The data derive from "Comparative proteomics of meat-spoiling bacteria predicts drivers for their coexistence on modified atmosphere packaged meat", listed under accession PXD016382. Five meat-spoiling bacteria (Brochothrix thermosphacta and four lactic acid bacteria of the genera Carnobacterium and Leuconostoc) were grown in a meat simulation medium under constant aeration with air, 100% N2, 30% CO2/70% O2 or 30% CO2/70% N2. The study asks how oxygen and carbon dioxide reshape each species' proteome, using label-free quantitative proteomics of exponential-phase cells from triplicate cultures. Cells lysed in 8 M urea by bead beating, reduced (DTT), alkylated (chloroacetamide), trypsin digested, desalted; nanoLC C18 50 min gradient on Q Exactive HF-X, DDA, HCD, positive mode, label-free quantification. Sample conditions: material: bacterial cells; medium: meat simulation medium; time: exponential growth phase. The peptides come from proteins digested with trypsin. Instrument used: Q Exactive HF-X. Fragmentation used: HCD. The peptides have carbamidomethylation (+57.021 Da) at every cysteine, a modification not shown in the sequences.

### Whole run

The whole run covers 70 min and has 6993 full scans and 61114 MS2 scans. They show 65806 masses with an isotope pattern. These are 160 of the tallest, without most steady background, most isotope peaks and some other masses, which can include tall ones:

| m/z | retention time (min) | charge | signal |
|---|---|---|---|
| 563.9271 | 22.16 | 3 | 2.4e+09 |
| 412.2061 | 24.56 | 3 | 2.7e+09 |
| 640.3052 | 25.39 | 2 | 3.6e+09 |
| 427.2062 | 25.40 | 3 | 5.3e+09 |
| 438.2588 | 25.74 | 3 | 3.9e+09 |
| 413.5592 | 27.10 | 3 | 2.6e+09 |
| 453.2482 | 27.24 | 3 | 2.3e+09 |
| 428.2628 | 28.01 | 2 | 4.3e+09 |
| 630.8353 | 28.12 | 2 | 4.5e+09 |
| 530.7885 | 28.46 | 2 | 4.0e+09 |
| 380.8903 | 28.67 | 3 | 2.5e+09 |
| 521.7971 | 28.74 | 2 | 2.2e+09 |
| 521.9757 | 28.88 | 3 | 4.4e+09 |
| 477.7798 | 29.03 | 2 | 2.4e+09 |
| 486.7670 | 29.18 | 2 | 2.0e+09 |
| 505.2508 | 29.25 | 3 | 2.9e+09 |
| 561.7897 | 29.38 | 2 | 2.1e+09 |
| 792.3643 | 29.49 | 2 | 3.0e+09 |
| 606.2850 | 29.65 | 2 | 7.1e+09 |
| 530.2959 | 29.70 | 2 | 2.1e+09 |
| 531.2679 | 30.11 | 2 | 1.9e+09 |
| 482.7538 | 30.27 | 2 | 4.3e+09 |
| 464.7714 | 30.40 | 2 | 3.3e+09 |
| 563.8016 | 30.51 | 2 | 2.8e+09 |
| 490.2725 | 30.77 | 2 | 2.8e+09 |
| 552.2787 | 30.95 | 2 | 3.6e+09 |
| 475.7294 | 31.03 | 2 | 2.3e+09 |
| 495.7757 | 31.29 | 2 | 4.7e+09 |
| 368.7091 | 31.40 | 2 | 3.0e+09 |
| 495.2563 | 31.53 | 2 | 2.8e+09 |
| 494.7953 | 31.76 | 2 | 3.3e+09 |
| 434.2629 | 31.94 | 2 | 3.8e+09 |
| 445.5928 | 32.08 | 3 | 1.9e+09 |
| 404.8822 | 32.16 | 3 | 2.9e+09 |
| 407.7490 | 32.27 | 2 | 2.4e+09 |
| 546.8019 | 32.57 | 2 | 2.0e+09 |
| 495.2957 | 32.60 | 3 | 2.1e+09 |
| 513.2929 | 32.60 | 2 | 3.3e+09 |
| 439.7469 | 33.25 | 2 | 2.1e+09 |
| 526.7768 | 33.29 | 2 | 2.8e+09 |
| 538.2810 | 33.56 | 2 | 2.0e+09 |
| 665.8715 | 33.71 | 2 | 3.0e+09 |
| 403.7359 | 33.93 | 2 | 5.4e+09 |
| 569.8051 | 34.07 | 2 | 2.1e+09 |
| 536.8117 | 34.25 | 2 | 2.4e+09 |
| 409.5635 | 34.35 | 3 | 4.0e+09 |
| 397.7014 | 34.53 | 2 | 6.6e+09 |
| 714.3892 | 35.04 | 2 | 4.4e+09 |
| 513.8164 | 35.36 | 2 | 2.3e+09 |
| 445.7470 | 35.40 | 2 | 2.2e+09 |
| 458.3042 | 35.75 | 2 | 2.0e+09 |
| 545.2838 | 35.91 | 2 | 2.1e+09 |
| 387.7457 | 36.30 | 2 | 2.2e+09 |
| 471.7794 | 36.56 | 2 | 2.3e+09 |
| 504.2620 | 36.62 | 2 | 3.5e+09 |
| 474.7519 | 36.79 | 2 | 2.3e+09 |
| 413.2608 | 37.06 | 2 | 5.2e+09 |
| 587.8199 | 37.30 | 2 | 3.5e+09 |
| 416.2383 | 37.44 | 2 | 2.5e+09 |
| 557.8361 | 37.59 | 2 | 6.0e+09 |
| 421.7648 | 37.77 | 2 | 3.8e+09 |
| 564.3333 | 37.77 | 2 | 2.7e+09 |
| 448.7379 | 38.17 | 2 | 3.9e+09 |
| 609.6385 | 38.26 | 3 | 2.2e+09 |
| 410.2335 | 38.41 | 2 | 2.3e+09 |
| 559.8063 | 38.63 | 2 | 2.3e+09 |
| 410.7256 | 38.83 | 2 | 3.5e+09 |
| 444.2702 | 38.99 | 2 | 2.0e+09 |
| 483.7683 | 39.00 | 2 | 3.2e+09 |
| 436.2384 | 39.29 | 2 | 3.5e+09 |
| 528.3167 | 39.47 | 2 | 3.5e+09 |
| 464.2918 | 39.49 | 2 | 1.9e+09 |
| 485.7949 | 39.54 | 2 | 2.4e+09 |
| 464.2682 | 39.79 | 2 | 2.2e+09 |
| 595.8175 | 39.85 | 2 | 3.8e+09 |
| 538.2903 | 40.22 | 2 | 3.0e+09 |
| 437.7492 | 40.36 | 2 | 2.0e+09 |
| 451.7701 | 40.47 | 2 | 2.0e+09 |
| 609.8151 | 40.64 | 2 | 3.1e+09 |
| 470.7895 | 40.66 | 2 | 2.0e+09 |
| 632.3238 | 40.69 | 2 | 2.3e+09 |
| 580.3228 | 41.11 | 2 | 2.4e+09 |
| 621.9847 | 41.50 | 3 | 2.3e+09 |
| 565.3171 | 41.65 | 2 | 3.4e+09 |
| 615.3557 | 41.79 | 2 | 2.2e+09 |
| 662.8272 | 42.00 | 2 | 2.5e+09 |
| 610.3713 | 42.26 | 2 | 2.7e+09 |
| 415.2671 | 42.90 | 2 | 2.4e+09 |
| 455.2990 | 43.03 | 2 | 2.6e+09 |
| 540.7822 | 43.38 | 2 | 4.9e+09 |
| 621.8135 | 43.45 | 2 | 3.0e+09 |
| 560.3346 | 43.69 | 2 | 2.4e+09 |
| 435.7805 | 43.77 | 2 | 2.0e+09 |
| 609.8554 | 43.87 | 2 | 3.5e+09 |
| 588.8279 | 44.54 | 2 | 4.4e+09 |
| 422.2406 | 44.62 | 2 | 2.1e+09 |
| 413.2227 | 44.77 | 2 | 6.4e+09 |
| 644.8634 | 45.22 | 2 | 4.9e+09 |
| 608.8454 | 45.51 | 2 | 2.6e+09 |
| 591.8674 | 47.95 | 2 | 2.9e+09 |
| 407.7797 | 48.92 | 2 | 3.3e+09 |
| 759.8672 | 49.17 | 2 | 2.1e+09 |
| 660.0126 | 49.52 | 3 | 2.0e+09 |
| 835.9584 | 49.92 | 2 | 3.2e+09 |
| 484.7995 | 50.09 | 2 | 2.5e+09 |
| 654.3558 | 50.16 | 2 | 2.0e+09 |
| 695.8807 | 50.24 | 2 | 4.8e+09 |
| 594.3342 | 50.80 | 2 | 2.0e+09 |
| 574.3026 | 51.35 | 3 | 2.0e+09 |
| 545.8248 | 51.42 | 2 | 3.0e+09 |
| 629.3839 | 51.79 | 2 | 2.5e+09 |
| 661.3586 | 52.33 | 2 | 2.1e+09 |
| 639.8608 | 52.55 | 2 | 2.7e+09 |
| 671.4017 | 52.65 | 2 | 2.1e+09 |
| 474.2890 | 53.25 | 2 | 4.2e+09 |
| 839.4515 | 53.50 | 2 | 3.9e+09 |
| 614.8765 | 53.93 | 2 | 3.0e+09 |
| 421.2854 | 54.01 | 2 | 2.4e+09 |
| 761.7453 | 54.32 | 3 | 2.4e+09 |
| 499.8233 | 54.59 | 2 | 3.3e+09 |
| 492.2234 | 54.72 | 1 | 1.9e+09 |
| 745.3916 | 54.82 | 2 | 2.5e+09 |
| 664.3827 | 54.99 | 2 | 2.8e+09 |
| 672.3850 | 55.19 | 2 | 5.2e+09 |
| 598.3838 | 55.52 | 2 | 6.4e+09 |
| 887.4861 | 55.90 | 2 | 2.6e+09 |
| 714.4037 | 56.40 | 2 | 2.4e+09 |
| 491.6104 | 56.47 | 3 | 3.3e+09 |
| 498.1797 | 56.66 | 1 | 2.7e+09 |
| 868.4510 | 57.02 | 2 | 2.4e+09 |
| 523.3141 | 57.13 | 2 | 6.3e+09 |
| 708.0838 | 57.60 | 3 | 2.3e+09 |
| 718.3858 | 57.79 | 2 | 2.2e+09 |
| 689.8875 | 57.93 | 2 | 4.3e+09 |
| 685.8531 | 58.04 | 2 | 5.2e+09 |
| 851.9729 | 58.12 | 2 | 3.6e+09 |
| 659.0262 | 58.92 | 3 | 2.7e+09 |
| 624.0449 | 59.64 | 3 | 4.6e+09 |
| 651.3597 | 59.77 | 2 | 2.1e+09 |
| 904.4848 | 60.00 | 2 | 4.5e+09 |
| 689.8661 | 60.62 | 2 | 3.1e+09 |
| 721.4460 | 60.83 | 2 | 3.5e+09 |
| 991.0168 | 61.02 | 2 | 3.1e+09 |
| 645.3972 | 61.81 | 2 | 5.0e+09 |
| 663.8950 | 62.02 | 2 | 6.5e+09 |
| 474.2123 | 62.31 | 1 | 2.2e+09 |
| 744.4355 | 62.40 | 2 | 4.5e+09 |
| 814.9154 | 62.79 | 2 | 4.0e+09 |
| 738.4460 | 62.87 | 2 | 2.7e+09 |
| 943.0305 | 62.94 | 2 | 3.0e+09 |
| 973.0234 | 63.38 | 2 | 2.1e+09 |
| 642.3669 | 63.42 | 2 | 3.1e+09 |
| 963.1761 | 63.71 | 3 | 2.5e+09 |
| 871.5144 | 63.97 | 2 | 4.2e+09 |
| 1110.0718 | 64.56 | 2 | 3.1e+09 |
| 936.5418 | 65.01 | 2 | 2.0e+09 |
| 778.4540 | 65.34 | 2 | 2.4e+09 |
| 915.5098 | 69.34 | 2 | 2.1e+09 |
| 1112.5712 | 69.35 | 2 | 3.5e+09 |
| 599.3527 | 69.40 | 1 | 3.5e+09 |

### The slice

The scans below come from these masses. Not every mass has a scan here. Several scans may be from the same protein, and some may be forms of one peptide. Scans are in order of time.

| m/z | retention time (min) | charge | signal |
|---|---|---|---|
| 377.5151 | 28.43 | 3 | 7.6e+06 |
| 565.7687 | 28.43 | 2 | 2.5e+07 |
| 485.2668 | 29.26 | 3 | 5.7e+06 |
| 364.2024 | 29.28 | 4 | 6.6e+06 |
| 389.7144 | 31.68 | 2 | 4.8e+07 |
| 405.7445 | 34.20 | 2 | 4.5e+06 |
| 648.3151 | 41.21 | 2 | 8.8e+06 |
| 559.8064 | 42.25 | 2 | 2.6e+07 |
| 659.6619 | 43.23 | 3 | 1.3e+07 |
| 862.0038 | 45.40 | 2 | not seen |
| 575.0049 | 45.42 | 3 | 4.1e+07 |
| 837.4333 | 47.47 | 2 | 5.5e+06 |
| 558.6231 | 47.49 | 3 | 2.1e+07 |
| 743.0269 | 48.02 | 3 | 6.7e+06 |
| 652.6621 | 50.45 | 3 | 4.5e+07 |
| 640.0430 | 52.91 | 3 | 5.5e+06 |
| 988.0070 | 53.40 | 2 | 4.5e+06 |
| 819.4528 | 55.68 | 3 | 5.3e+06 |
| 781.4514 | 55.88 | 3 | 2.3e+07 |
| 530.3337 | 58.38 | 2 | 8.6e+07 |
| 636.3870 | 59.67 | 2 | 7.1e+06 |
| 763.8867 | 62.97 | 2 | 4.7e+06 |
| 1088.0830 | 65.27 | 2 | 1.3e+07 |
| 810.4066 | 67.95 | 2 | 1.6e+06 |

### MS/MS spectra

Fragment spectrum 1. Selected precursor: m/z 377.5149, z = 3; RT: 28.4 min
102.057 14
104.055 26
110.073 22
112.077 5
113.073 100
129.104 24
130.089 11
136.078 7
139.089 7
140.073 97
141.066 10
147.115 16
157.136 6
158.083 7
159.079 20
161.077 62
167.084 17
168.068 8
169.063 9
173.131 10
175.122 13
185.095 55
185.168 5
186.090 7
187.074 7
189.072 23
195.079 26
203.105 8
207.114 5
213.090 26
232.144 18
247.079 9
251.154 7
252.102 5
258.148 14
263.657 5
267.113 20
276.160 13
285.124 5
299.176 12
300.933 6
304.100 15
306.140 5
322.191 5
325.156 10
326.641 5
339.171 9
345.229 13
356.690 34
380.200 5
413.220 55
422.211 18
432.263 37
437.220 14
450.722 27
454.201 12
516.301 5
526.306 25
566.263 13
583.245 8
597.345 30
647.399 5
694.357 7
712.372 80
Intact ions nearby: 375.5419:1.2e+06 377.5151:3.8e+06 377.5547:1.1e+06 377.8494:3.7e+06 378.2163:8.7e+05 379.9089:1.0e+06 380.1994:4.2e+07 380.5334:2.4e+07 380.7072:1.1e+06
Top hit: ETGMDAIHEK
Reliability: 0.99
Source protein: Farnesyl diphosphate synthase (CKN69_12615, A0A7Z8G3A2)
Fragment annotation: 147.12 = y1, 276.16 = y2, 413.22 = y3, 207.11 = y3++, 526.31 = y4, 263.66 = y4++, 597.35 = y5, 299.18 = y5++, 712.37 = y6, 356.69 = y6++, 422.21 = y7++, 450.72 = y8++, 129.10 = y1-H2O, 130.09 = y1-NH3, 258.15 = y2-H2O, 694.36 = y6-H2O, 213.09 = b2-H2O, 102.06 = a1, 203.11 = a2, 304.10 = internal GMD, 322.19 = internal AIH, 380.20 = internal IHE, 437.22 = internal DAIH, 104.06 = imm M, 110.07 = imm H

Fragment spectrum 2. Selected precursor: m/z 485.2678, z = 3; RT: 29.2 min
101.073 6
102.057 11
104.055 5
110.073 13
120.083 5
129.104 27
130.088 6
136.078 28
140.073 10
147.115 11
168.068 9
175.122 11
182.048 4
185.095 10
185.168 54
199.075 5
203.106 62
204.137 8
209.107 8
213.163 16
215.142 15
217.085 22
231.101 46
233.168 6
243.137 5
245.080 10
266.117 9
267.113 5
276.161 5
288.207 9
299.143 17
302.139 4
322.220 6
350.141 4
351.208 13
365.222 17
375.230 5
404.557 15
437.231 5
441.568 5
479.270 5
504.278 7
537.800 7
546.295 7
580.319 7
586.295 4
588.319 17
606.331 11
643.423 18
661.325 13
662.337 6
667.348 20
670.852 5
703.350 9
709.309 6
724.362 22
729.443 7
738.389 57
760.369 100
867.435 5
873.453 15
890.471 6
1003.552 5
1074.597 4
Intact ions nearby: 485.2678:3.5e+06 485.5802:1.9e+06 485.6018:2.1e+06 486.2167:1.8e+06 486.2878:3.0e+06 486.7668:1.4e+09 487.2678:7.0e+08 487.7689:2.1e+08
Top hit: IEHALTKDEELR
Reliability: 0.90
Source protein: Chromosomal replication initiator protein DnaA (dnaA, A0A2R8A461)
Fragment annotation: 175.12 = y1, 288.21 = y2, 546.30 = y4, 661.33 = y5, 890.47 = y7, 1003.55 = y8, 1074.60 = y9, 537.80 = y9++, 606.33 = y10++, 404.56 = y10+++, 670.85 = y11++, 243.14 = b2, 662.34 = y11-NH3++, 215.14 = a2, 102.06 = imm E, 110.07 = imm H

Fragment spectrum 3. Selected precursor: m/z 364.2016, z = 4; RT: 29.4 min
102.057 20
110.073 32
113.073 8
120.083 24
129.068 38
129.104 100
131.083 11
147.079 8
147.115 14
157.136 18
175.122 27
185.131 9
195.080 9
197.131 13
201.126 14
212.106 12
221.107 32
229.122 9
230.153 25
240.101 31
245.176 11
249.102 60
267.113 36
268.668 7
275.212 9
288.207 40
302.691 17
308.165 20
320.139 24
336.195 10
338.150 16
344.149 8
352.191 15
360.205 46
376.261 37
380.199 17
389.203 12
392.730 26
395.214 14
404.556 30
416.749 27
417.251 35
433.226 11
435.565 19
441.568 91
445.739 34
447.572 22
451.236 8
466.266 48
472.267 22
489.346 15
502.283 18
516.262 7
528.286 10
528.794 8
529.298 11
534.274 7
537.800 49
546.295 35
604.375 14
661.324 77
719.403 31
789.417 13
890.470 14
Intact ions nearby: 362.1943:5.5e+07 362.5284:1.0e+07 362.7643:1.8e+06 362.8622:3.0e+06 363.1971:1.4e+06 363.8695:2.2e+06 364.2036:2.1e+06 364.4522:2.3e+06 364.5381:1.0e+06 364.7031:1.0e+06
The same neutral mass as scan 2, in a different charge state and at about the same time. Recurring here: scan 2's y1, y2, y4, y5, y7, y9++ and y10+++.
Top hit: IEHALTKDEELR
Reliability: 0.99
Source protein: Chromosomal replication initiator protein DnaA (dnaA, A0A2R8A461)
Fragment annotation: 175.12 = y1, 288.21 = y2, 417.25 = y3, 546.30 = y4, 661.32 = y5, 789.42 = y6, 395.21 = y6++, 890.47 = y7, 445.74 = y7++, 502.28 = y8++, 537.80 = y9++, 404.56 = y10+++, 447.57 = y11+++, 380.20 = b3, 451.24 = b4, 528.29 = y4-H2O, 528.79 = y9-H2O++, 433.23 = b4-H2O, 320.14 = internal EHA-H2O, 338.15 = internal EHA, 102.06 = imm E, 110.07 = imm H, 529.30 = y9-H2O++ M+1

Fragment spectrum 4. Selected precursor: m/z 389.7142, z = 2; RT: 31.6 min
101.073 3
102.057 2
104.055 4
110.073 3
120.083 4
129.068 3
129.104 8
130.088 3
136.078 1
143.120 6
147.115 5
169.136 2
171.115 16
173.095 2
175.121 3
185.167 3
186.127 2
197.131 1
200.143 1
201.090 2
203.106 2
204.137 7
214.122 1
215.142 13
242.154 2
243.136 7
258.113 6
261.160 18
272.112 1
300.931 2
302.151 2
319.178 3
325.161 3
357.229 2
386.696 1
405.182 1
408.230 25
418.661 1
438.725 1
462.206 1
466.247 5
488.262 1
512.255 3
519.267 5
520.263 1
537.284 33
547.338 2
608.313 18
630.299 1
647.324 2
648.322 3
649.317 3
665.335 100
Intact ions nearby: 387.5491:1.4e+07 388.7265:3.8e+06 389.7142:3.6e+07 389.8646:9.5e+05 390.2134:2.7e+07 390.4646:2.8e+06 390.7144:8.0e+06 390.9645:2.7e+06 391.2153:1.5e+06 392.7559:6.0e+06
Top hit: IGAEFGGK
Reliability: 0.99
Source protein: Chromosomal replication initiator protein DnaA (dnaA, A0A2R8A461)
Fragment annotation: 147.12 = y1, 204.14 = y2, 261.16 = y3, 408.23 = y4, 608.31 = y6, 665.34 = y7, 171.12 = b2, 242.15 = b3, 129.10 = y1-H2O, 130.09 = y1-NH3, 186.13 = y2-H2O, 519.27 = y5-H2O, 647.32 = y7-H2O, 143.12 = a2, 101.07 = internal GA-CO, 129.07 = internal GA, 173.10 = internal AE-CO, 201.09 = internal AE, 258.11 = internal GAE, 405.18 = internal GAEF, 102.06 = imm E, 120.08 = imm F

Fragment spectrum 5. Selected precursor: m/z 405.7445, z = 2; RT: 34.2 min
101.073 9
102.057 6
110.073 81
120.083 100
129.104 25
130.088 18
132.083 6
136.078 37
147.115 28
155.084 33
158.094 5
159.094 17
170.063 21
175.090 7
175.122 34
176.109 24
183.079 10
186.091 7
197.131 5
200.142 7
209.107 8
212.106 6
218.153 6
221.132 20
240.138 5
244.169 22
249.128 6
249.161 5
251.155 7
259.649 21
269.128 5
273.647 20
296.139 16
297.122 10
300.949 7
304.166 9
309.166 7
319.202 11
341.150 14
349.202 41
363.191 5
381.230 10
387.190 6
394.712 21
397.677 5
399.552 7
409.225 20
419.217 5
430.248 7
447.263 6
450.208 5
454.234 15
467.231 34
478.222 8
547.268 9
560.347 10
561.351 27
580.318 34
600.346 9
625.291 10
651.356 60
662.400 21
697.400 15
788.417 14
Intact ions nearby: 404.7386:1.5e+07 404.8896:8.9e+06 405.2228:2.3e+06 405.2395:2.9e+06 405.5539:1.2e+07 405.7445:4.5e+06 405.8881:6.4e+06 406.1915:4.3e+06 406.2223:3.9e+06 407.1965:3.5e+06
Top hit: LPNEIPK
Reliability: 0.85
Also possible: other - 0.15
Source protein: Chromosomal replication initiator protein DnaA (dnaA, A0A2R8A461)
Fragment annotation: 147.12 = y1, 244.17 = y2, 600.35 = y5, 697.40 = y6, 349.20 = y6++, 454.23 = b4, 129.10 = y1-H2O, 130.09 = y1-NH3, 102.06 = imm E
Probable co-eluting peptide: QANLHALYER, 3+, precursor 405.55. Ions: 175.12 = y1, 304.17 = y2, 467.23 = y3, 580.32 = y4, 651.36 = y5, 788.42 = y6

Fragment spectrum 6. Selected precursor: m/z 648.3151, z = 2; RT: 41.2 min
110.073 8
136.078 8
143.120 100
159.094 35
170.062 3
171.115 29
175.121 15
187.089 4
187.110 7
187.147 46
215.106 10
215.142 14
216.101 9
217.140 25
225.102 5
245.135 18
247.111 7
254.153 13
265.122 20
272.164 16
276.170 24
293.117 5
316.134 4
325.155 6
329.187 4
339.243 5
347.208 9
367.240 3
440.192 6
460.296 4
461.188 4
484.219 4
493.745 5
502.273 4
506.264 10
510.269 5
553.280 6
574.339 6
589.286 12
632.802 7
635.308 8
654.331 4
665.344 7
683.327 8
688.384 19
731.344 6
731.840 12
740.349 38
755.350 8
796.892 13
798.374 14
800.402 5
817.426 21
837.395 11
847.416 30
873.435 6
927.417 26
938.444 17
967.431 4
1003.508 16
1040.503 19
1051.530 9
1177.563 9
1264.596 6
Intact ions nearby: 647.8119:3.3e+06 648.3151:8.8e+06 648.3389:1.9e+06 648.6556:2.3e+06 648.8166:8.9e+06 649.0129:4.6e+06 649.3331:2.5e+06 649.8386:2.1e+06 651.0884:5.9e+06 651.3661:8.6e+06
Top hit: EYWENNLATR
Reliability: 0.99
Source protein: Chromosomal replication initiator protein DnaA (dnaA, A0A2R8A461)
Fragment annotation: 175.12 = y1, 276.17 = y2, 347.21 = y3, 460.30 = y4, 574.34 = y5, 688.38 = y6, 817.43 = y7, 1003.51 = y8, 293.12 = b2, 800.40 = y7-NH3, 493.75 = y8-NH3++, 461.19 = b3-H2O, 265.12 = a2, 136.08 = imm Y, 159.09 = imm W
Probable co-eluting peptide: MLLTGDYAQQR, 2+, precursor 648.33. Ions: 245.14 = b2, 665.34 = y5, 837.40 = y7, 938.44 = y8, 1051.53 = y9

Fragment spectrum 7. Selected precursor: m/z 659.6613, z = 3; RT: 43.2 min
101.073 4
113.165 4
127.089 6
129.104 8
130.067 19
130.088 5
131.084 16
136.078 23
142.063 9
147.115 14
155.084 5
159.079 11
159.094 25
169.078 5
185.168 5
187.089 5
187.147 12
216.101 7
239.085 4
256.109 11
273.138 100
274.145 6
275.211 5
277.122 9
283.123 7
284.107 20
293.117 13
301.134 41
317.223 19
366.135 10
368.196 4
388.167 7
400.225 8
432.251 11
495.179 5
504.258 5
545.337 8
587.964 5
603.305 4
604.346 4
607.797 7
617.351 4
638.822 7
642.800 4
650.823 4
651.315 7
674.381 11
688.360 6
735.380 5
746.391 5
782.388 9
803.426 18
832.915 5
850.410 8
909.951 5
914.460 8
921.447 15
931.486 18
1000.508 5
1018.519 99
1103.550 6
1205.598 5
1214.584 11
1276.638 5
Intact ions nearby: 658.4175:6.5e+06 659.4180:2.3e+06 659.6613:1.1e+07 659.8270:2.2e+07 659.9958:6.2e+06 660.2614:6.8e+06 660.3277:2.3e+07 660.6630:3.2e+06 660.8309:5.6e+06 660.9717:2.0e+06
Top hit: SAGPTGMVAGQVADMEAEKK
Reliability: 0.99
Source protein: Farnesyl diphosphate synthase (CKN69_12615, A0A7Z8G3A2)
Fragment annotation: 147.12 = y1, 275.21 = y2, 735.38 = y6, 368.20 = y6++, 850.41 = y7, 921.45 = y8, 1205.60 = y11, 603.31 = y11++, 1276.64 = y12, 638.82 = y12++, 688.36 = y13++, 782.39 = y15++, 832.92 = y16++, 587.96 = y17+++, 909.95 = y18++, 159.08 = b2, 216.10 = b3, 129.10 = y1-H2O, 130.09 = y1-NH3, 131.08 = a2, 101.07 = imm Q
Probable co-eluting peptide: NWSQEEIDGIK, 2+, precursor 659.82. Ions: 301.13 = b2, 317.22 = y3, 388.17 = b3, 432.25 = y4, 545.34 = y5, 674.38 = y6, 803.43 = y7, 931.49 = y8, 1018.52 = y9

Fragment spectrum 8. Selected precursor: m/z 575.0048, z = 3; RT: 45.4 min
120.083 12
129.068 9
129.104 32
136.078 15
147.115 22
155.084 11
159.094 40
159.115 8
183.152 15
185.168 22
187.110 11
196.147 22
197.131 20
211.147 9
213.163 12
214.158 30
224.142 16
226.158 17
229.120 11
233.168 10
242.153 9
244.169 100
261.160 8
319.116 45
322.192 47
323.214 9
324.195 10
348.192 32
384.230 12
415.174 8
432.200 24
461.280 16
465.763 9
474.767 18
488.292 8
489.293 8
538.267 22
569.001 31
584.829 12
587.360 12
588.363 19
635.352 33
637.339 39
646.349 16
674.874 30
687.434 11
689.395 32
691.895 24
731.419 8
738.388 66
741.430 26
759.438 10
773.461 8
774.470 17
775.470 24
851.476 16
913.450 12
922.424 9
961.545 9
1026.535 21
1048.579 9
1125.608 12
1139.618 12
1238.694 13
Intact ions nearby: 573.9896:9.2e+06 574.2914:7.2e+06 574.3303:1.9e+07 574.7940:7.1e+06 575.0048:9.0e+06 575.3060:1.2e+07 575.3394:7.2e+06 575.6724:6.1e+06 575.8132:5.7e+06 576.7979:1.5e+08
Top hit: QIVLTSDRLPNEIPK
Reliability: 0.90
Source protein: Chromosomal replication initiator protein DnaA (dnaA, A0A2R8A461)
Fragment annotation: 147.12 = y1, 244.17 = y2, 584.83 = y10++, 635.35 = y11++, 691.90 = y12++, 741.43 = y13++, 242.15 = b2, 129.10 = y1-H2O, 226.16 = y2-H2O, 224.14 = b2-H2O, 323.21 = b3-H2O, 324.20 = b3-NH3, 674.87 = b12-H2O++, 731.42 = b13-H2O++, 214.16 = a2, 569.00 = parent-H2O+++
Probable co-eluting peptide: SGGPLTVTDFR, 2+, precursor 575.31. Ions: 322.19 = y2, 538.27 = y4, 637.34 = y5, 738.39 = y6, 851.48 = y7

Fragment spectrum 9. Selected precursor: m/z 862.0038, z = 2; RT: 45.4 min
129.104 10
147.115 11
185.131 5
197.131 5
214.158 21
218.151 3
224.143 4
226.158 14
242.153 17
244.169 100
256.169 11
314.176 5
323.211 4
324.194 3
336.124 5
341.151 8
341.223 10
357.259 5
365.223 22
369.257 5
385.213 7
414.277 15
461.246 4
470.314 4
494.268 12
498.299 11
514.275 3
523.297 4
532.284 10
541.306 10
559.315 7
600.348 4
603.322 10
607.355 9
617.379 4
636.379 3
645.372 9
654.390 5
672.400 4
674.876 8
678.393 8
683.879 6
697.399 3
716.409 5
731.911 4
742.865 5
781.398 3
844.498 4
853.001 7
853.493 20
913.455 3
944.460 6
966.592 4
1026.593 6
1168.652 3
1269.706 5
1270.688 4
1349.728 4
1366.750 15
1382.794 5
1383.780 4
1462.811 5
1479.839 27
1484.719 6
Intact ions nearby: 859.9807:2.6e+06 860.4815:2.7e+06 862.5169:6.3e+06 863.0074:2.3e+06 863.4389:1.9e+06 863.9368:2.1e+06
Same neutral mass as scan 8, in a different charge state and at about the same time. The peaks in common include that scan's b2, y1 and y2.
Top hit: QIVLTSDRLPNEIPK
Reliability: 0.99
Source protein: Chromosomal replication initiator protein DnaA (dnaA, A0A2R8A461)
Fragment annotation: 147.12 = y1, 244.17 = y2, 357.26 = y3, 600.35 = y5, 697.40 = y6, 966.59 = y8, 541.31 = y9++, 1168.65 = y10, 1269.71 = y11, 1382.79 = y12, 242.15 = b2, 341.22 = b3, 1366.75 = b12, 683.88 = b12++, 1479.84 = b13, 129.10 = y1-H2O, 226.16 = y2-H2O, 224.14 = b2-H2O, 323.21 = b3-H2O, 324.19 = b3-NH3, 1349.73 = b12-NH3, 674.88 = b12-H2O++, 1462.81 = b13-NH3, 731.91 = b13-NH3++, 214.16 = a2, 853.00 = parent-H2O++, 853.49 = parent-NH3++, 341.15 = internal PNE

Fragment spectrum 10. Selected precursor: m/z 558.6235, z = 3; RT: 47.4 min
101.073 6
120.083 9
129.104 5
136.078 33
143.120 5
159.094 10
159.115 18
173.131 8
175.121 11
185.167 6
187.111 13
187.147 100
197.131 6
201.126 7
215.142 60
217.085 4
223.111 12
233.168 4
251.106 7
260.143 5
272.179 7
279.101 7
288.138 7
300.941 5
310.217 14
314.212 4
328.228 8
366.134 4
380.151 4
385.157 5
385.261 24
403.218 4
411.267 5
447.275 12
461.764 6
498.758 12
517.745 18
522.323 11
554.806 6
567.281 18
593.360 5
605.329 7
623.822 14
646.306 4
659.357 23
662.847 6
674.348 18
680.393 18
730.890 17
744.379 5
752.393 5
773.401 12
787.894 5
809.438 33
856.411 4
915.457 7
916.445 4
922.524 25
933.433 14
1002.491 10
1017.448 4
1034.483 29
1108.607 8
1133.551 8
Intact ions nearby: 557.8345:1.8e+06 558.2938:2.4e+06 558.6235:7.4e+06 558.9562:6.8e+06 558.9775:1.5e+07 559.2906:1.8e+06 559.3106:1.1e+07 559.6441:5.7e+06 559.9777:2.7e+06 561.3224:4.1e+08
Top hit: VSYDTWIESAHPIR
Reliability: 0.99
Source protein: Chromosomal replication initiator protein DnaA (dnaA, A0A2R8A461)
Fragment annotation: 175.12 = y1, 385.26 = y3, 522.32 = y4, 593.36 = y5, 680.39 = y6, 809.44 = y7, 922.52 = y8, 461.76 = y8++, 1108.61 = y9, 554.81 = y9++, 605.33 = y10++, 662.85 = y11++, 744.38 = y12++, 787.89 = y13++, 187.11 = b2, 159.12 = a2, 366.13 = internal SYD, 380.15 = internal YDT, 136.08 = imm Y, 159.09 = imm W
Probable co-eluting peptide: TLLTLVTCNPDGSKR, 3+, precursor 558.97. Ions: 215.14 = b2, 328.23 = b3, 447.28 = y4, 659.36 = y6, 773.40 = y7, 933.43 = y8, 1034.48 = y9, 1133.55 = y10

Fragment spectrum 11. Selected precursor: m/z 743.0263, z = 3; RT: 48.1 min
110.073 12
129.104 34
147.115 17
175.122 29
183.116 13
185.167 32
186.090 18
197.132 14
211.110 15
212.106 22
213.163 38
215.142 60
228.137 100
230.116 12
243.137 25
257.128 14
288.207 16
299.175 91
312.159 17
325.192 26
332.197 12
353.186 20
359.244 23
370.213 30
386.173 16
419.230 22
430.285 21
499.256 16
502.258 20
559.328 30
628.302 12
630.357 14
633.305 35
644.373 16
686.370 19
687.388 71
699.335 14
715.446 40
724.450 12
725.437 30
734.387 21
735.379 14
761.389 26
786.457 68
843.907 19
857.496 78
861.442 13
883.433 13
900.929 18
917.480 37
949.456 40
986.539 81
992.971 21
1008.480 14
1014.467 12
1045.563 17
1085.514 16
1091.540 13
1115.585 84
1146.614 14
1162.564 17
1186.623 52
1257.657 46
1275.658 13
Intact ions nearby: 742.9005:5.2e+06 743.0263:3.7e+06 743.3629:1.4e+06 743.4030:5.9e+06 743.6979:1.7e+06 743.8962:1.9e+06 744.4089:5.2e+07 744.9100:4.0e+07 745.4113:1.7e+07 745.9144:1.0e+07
Top hit: ELSPNSTLYHAMDYSVSAGGK
Reliability: 0.99
Source protein: Farnesyl diphosphate synthase (CKN69_12615, A0A7Z8G3A2)
Fragment annotation: 147.12 = y1, 332.20 = y4, 419.23 = y5, 883.43 = y9, 1014.47 = y10, 1085.51 = y11, 843.91 = y16++, 900.93 = y17++, 949.46 = y18++, 633.31 = y18+++, 992.97 = y19++, 243.14 = b2, 628.30 = b6, 129.10 = y1-H2O, 312.16 = b3-H2O, 215.14 = a2, 110.07 = imm H
Probable co-eluting peptide: LNAAEEAVQEAAIR, 2+, precursor 742.90. Ions: 175.12 = y1, 228.14 = b2, 288.21 = y2, 299.18 = b3, 359.24 = y3, 370.21 = b4, 430.29 = y4, 499.26 = b5, 559.33 = y5, 687.39 = y6, 786.46 = y7, 857.50 = y8, 986.54 = y9, 1115.59 = y10, 1186.62 = y11, 1257.66 = y12

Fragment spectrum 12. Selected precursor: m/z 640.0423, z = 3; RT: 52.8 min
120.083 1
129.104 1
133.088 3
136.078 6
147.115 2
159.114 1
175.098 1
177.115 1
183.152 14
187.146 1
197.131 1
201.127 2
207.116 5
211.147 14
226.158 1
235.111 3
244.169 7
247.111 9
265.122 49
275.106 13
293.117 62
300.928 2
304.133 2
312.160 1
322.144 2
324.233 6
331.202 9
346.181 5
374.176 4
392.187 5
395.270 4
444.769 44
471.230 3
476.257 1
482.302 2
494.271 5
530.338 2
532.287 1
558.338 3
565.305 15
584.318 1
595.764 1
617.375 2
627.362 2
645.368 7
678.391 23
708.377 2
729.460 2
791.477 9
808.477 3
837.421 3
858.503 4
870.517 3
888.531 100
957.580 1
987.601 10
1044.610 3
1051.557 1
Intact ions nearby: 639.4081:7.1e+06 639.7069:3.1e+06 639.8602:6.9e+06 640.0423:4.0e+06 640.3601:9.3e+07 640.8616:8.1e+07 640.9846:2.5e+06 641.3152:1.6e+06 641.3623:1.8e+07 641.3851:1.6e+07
Top hit: unknown

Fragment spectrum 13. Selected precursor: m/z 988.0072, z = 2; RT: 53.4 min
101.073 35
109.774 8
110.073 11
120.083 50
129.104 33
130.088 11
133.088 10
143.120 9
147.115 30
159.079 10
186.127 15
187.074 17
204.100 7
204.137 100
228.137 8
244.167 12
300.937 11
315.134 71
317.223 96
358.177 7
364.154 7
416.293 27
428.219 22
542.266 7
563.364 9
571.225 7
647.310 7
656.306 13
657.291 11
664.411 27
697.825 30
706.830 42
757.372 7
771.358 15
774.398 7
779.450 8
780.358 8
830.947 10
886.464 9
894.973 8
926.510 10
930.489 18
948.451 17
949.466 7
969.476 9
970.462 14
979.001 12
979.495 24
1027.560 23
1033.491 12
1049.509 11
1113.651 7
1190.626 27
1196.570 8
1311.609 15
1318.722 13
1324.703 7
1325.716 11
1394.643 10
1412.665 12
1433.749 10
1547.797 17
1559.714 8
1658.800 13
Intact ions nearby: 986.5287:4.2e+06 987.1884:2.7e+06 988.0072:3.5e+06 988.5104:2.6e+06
Top hit: DAQLNDKYTFDTFVIGK
Reliability: 0.99
Source protein: Chromosomal replication initiator protein DnaA (dnaA, A0A2R8A461)
Fragment annotation: 147.12 = y1, 204.14 = y2, 317.22 = y3, 416.29 = y4, 563.36 = y5, 664.41 = y6, 926.51 = y8, 1027.56 = y9, 1190.63 = y10, 1318.72 = y11, 1433.75 = y12, 1547.80 = y13, 774.40 = y13++, 830.95 = y14++, 894.97 = y15++, 930.49 = y16++, 187.07 = b2, 315.13 = b3, 428.22 = b4, 542.27 = b5, 657.29 = b6, 948.45 = b8, 1049.51 = b9, 1196.57 = b10, 1311.61 = b11, 656.31 = b11++, 1412.67 = b12, 706.83 = b12++, 1559.71 = b13, 780.36 = b13++, 1658.80 = b14, 129.10 = y1-H2O, 130.09 = y1-NH3, 186.13 = y2-H2O, 886.46 = y15-NH3++, 1394.64 = b12-H2O, 697.83 = b12-H2O++, 771.36 = b13-H2O++, 159.08 = a2, 979.00 = parent-H2O++, 979.50 = parent-NH3++, 228.14 = internal LN, 358.18 = internal NDK, 364.15 = internal TFD, 101.07 = imm Q, 120.08 = imm F

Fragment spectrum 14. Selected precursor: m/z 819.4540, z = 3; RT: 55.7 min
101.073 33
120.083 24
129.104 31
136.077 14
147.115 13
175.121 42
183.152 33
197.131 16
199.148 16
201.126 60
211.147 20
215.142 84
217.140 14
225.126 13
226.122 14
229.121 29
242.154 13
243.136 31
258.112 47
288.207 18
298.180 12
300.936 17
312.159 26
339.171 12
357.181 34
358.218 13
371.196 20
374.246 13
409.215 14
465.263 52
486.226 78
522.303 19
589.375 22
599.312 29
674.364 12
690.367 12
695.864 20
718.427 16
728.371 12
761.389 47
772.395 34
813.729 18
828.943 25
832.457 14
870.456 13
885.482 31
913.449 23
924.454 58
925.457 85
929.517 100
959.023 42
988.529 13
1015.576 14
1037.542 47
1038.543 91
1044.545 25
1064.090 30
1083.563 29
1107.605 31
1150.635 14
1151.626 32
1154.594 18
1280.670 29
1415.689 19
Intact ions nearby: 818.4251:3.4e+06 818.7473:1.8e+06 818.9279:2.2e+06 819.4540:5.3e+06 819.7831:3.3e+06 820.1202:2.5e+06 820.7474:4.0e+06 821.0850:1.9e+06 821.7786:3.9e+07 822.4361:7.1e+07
Top hit: EISPLFIIKNEQDPNETTVLR
Reliability: 0.99
Source protein: Chromosomal replication initiator protein DnaA (dnaA, A0A2R8A461)
Fragment annotation: 175.12 = y1, 288.21 = y2, 589.38 = y5, 832.46 = y7, 929.52 = y8, 465.26 = y8++, 1044.55 = y9, 1415.69 = y12, 772.40 = y13++, 828.94 = y14++, 885.48 = y15++, 959.02 = y16++, 1064.09 = y18++, 1107.61 = y19++, 243.14 = b2, 1154.59 = y10-H2O, 225.13 = b2-H2O, 312.16 = b3-H2O, 409.22 = b4-H2O, 522.30 = b5-H2O, 215.14 = a2, 183.15 = internal PL-CO, 201.13 = internal IS, 211.15 = internal PL, 258.11 = internal EQ, 298.18 = internal ISP, 358.22 = internal PLF, 374.25 = internal LFI, 101.07 = imm Q, 120.08 = imm F
Probable co-eluting peptide: DIQEILYSEQELR, 2+, precursor 818.43. Ions: 229.12 = b2, 357.18 = b3, 486.23 = b4, 599.31 = b5, 761.39 = y6, 924.45 = y7, 1037.54 = y8

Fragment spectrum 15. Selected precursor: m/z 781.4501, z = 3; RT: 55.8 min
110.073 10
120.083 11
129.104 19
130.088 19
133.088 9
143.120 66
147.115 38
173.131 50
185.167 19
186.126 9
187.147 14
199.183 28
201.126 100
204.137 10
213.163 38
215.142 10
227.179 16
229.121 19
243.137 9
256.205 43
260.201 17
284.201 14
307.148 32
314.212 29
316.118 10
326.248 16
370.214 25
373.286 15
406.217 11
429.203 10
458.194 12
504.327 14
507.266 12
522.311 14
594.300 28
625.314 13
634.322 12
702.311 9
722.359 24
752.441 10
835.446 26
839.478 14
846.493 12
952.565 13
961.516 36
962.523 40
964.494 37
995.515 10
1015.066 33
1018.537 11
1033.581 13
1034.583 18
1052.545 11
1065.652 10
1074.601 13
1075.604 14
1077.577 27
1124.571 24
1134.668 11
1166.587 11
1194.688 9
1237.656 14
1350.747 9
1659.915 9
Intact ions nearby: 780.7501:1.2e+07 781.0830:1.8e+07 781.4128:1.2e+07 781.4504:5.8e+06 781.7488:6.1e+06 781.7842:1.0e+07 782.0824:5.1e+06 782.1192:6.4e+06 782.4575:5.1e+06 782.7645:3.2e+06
Top hit: SIIPSGKPATLSILEIQSTVCK
Reliability: 0.99
Source protein: Chromosomal replication initiator protein DnaA (dnaA, A0A2R8A461)
Fragment annotation: 147.12 = y1, 307.15 = y2, 406.22 = y3, 507.27 = y4, 594.30 = y5, 722.36 = y6, 835.45 = y7, 964.49 = y8, 1077.58 = y9, 1659.92 = y15, 1015.07 = y19++, 752.44 = y21+++, 201.13 = b2, 314.21 = b3, 952.57 = b10, 1065.65 = b11, 129.10 = y1-H2O, 130.09 = y1-NH3, 1134.67 = b12-H2O, 173.13 = a2, 370.21 = internal PSGK

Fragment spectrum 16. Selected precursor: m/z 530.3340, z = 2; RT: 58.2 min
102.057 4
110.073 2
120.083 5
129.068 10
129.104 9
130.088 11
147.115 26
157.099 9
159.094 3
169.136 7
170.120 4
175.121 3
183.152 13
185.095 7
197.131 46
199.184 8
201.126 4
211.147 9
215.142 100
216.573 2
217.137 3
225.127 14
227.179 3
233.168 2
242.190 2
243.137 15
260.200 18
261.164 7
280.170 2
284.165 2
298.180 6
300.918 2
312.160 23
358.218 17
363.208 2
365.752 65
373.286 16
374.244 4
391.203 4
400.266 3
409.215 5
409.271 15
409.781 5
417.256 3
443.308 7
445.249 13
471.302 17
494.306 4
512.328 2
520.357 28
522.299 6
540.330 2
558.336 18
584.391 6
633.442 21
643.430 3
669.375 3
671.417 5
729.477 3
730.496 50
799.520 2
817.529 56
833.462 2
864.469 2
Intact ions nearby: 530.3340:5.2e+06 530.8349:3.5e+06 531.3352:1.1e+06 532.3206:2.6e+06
Compared with scan 14, the neutral mass is about 1396.69 Da lighter. Recurring here: scan 14's b2. Shifted by that mass, divided by the ion's charge: scan 14's y18++ to 365.75 (y6++ here), y19++ to 409.27 (y7++ here).
Top hit: EISPLFIIK
Reliability: 0.99
Source protein: Chromosomal replication initiator protein DnaA (dnaA, A0A2R8A461)
Fragment annotation: 147.12 = y1, 260.20 = y2, 373.29 = y3, 520.36 = y4, 633.44 = y5, 730.50 = y6, 365.75 = y6++, 817.53 = y7, 409.27 = y7++, 243.14 = b2, 129.10 = y1-H2O, 130.09 = y1-NH3, 242.19 = y2-H2O, 799.52 = y7-H2O, 400.27 = y7-H2O++, 225.13 = b2-H2O, 312.16 = b3-H2O, 409.22 = b4-H2O, 522.30 = b5-H2O, 669.38 = b6-H2O, 102.06 = a1, 215.14 = a2, 157.10 = internal SP-CO, 183.15 = internal PL-CO, 185.10 = internal SP, 199.18 = internal II-CO, 201.13 = internal IS, 211.15 = internal PL, 227.18 = internal II, 233.17 = internal LF-CO, 261.16 = internal LF, 280.17 = internal ISP-H2O, 298.18 = internal ISP, 358.22 = internal PLF, 445.25 = internal SPLF, 471.30 = internal PLFI, 584.39 = internal PLFII, 120.08 = imm F

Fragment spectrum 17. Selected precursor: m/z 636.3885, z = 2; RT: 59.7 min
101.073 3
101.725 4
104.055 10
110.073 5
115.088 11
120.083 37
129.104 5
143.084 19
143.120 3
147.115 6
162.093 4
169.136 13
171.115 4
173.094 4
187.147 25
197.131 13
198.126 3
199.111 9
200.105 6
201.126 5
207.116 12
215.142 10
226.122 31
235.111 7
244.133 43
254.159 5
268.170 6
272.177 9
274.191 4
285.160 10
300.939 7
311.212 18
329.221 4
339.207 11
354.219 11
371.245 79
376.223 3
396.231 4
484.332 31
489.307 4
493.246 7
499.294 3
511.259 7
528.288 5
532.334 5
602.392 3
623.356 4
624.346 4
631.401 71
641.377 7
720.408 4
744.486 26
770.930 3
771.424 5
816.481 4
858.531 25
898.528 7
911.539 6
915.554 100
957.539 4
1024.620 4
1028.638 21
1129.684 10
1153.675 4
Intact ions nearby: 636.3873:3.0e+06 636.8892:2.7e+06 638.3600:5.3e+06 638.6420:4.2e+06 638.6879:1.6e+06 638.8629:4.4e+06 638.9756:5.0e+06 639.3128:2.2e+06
Top hit: no peptide assigned

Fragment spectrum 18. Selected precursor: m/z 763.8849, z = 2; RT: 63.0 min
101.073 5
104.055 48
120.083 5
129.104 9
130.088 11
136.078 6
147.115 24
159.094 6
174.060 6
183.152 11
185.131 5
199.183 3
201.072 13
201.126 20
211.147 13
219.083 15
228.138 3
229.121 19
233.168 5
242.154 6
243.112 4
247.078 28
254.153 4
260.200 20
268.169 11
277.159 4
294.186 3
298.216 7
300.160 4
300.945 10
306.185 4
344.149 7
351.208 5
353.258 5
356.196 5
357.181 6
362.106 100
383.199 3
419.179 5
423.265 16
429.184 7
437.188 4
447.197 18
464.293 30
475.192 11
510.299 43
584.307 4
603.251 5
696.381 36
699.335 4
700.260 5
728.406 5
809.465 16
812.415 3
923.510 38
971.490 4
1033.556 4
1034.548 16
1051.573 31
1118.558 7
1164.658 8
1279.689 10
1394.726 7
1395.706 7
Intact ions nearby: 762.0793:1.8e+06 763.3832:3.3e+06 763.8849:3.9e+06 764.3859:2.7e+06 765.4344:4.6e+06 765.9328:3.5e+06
Top hit: MDDLQNLWSYLK isolated at M+1
Reliability: 0.99
Source protein: Chromosomal replication initiator protein DnaA (dnaA, A0A2R8A461)
Fragment annotation: 147.12 = y1, 260.20 = y2, 423.27 = y3, 510.30 = y4, 696.38 = y5, 809.47 = y6, 923.51 = y7, 1051.57 = y8, 1164.66 = y9, 1279.69 = y10, 1394.73 = y11, 247.08 = b2, 362.11 = b3, 475.19 = b4, 603.25 = b5, 129.10 = y1-H2O, 130.09 = y1-NH3, 1033.56 = y8-H2O, 1034.55 = y8-NH3, 219.08 = a2, 447.20 = a4, 201.13 = internal DL-CO, 228.14 = internal NL, 229.12 = internal DL, 242.15 = internal LQ, 243.11 = internal QN, 277.16 = internal YL, 344.15 = internal DDL, 356.20 = internal LQN, 357.18 = internal DLQ, 419.18 = internal WSY-H2O, 437.19 = internal WSY, 101.07 = imm Q, 104.06 = imm M, 136.08 = imm Y, 159.09 = imm W

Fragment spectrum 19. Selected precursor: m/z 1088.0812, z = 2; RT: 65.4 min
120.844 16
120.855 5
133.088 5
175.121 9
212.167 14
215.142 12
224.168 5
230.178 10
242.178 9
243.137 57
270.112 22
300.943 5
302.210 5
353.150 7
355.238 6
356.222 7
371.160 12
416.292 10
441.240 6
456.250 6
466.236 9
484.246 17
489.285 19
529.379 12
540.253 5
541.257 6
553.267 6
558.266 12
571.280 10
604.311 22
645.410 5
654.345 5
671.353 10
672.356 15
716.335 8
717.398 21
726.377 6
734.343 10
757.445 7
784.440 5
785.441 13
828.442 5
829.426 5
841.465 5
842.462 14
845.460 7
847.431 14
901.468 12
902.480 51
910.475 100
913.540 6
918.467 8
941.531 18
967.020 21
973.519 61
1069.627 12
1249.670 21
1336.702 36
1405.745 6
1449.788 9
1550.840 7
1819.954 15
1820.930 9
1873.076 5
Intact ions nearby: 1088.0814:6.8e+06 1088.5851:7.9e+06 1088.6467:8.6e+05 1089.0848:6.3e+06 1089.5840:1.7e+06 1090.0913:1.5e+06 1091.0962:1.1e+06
Top hit: LEIPGDTLSYIAGQIDSNIR
Reliability: 0.99
Source protein: Chromosomal replication initiator protein DnaA (dnaA, A0A2R8A461)
Fragment annotation: 175.12 = y1, 489.29 = y4, 604.31 = y5, 717.40 = y6, 845.46 = y7, 902.48 = y8, 973.52 = y9, 1249.67 = y11, 1336.70 = y12, 1449.79 = y13, 1550.84 = y14, 1819.95 = y17, 910.48 = y17++, 967.02 = y18++, 243.14 = b2, 356.22 = b3, 726.38 = b7, 901.47 = y17-H2O++, 215.14 = a2, 270.11 = internal PGD, 371.16 = internal PGDT, 484.25 = internal PGDTL, 571.28 = internal PGDTLS

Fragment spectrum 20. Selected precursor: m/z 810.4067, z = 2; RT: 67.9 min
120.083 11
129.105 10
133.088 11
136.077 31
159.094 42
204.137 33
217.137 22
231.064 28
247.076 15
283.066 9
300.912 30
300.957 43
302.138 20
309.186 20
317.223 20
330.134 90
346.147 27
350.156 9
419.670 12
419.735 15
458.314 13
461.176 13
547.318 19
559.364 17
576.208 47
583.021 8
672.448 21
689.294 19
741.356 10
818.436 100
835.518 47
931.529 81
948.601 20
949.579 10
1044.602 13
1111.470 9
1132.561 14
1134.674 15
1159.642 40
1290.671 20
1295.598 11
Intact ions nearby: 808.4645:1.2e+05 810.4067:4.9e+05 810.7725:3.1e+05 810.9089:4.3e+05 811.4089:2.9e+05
Top hit: DDVMDIIGDVTELGK
Reliability: 0.99
Source protein: Farnesyl diphosphate synthase (CKN69_12615, A0A7Z8G3A2)
Fragment annotation: 204.14 = y2, 317.22 = y3, 547.32 = y5, 818.44 = y8, 931.53 = y9, 1044.60 = y10, 1159.64 = y11, 1290.67 = y12, 231.06 = b2, 330.13 = b3, 461.18 = b4, 576.21 = b5, 689.29 = b6, 129.11 = y1-H2O, 302.14 = a3, 247.08 = internal MD, 346.15 = internal DVM

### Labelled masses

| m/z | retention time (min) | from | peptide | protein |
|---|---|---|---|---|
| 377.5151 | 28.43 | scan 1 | ETGMDAIHEK | Farnesyl diphosphate synthase (A0A7Z8G3A2) |
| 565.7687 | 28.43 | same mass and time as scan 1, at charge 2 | ETGMDAIHEK | Farnesyl diphosphate synthase (A0A7Z8G3A2) |
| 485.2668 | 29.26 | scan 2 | IEHALTKDEELR | dnaA |
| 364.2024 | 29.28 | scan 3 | IEHALTKDEELR | dnaA |
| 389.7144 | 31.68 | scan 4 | IGAEFGGK | dnaA |
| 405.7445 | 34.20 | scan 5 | LPNEIPK | dnaA |
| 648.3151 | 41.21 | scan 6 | EYWENNLATR | dnaA |
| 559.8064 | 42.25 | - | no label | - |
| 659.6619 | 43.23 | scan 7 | SAGPTGMVAGQVADMEAEKK | Farnesyl diphosphate synthase (A0A7Z8G3A2) |
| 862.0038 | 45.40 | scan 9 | QIVLTSDRLPNEIPK | dnaA |
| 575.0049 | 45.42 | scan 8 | QIVLTSDRLPNEIPK | dnaA |
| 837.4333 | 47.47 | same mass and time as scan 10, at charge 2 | VSYDTWIESAHPIR | dnaA |
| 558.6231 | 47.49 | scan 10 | VSYDTWIESAHPIR | dnaA |
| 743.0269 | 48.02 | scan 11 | ELSPNSTLYHAMDYSVSAGGK | Farnesyl diphosphate synthase (A0A7Z8G3A2) |
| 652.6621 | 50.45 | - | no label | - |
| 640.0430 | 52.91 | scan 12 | no label | - |
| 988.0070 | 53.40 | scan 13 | DAQLNDKYTFDTFVIGK | dnaA |
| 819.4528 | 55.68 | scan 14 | EISPLFIIKNEQDPNETTVLR | dnaA |
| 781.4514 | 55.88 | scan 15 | SIIPSGKPATLSILEIQSTVCK | dnaA |
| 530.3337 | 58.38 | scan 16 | EISPLFIIK | dnaA |
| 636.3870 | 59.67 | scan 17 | no label | - |
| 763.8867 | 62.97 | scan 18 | MDDLQNLWSYLK isolated at M+1 | dnaA |
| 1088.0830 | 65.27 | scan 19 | LEIPGDTLSYIAGQIDSNIR | dnaA |
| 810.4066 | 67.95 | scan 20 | DDVMDIIGDVTELGK | Farnesyl diphosphate synthase (A0A7Z8G3A2) |

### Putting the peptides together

- Scans 1, 7, 11 and 20: 4 peptides of Farnesyl diphosphate synthase (CKN69_12615, A0A7Z8G3A2). These scans cover residues 25-45, 145-164 and 219-243 of its 296 residues.
- Scans 2, 3, 4, 5, 6, 8, 9, 10, 13, 14, 15, 16, 18 and 19: 12 peptides of Chromosomal replication initiator protein DnaA (dnaA, A0A2R8A461). These scans cover residues 1-12, 22-35, 52-61, 73-93, 107-123, 241-255, 293-312, 343-364, 404-411 and 423-434 of its 446 residues.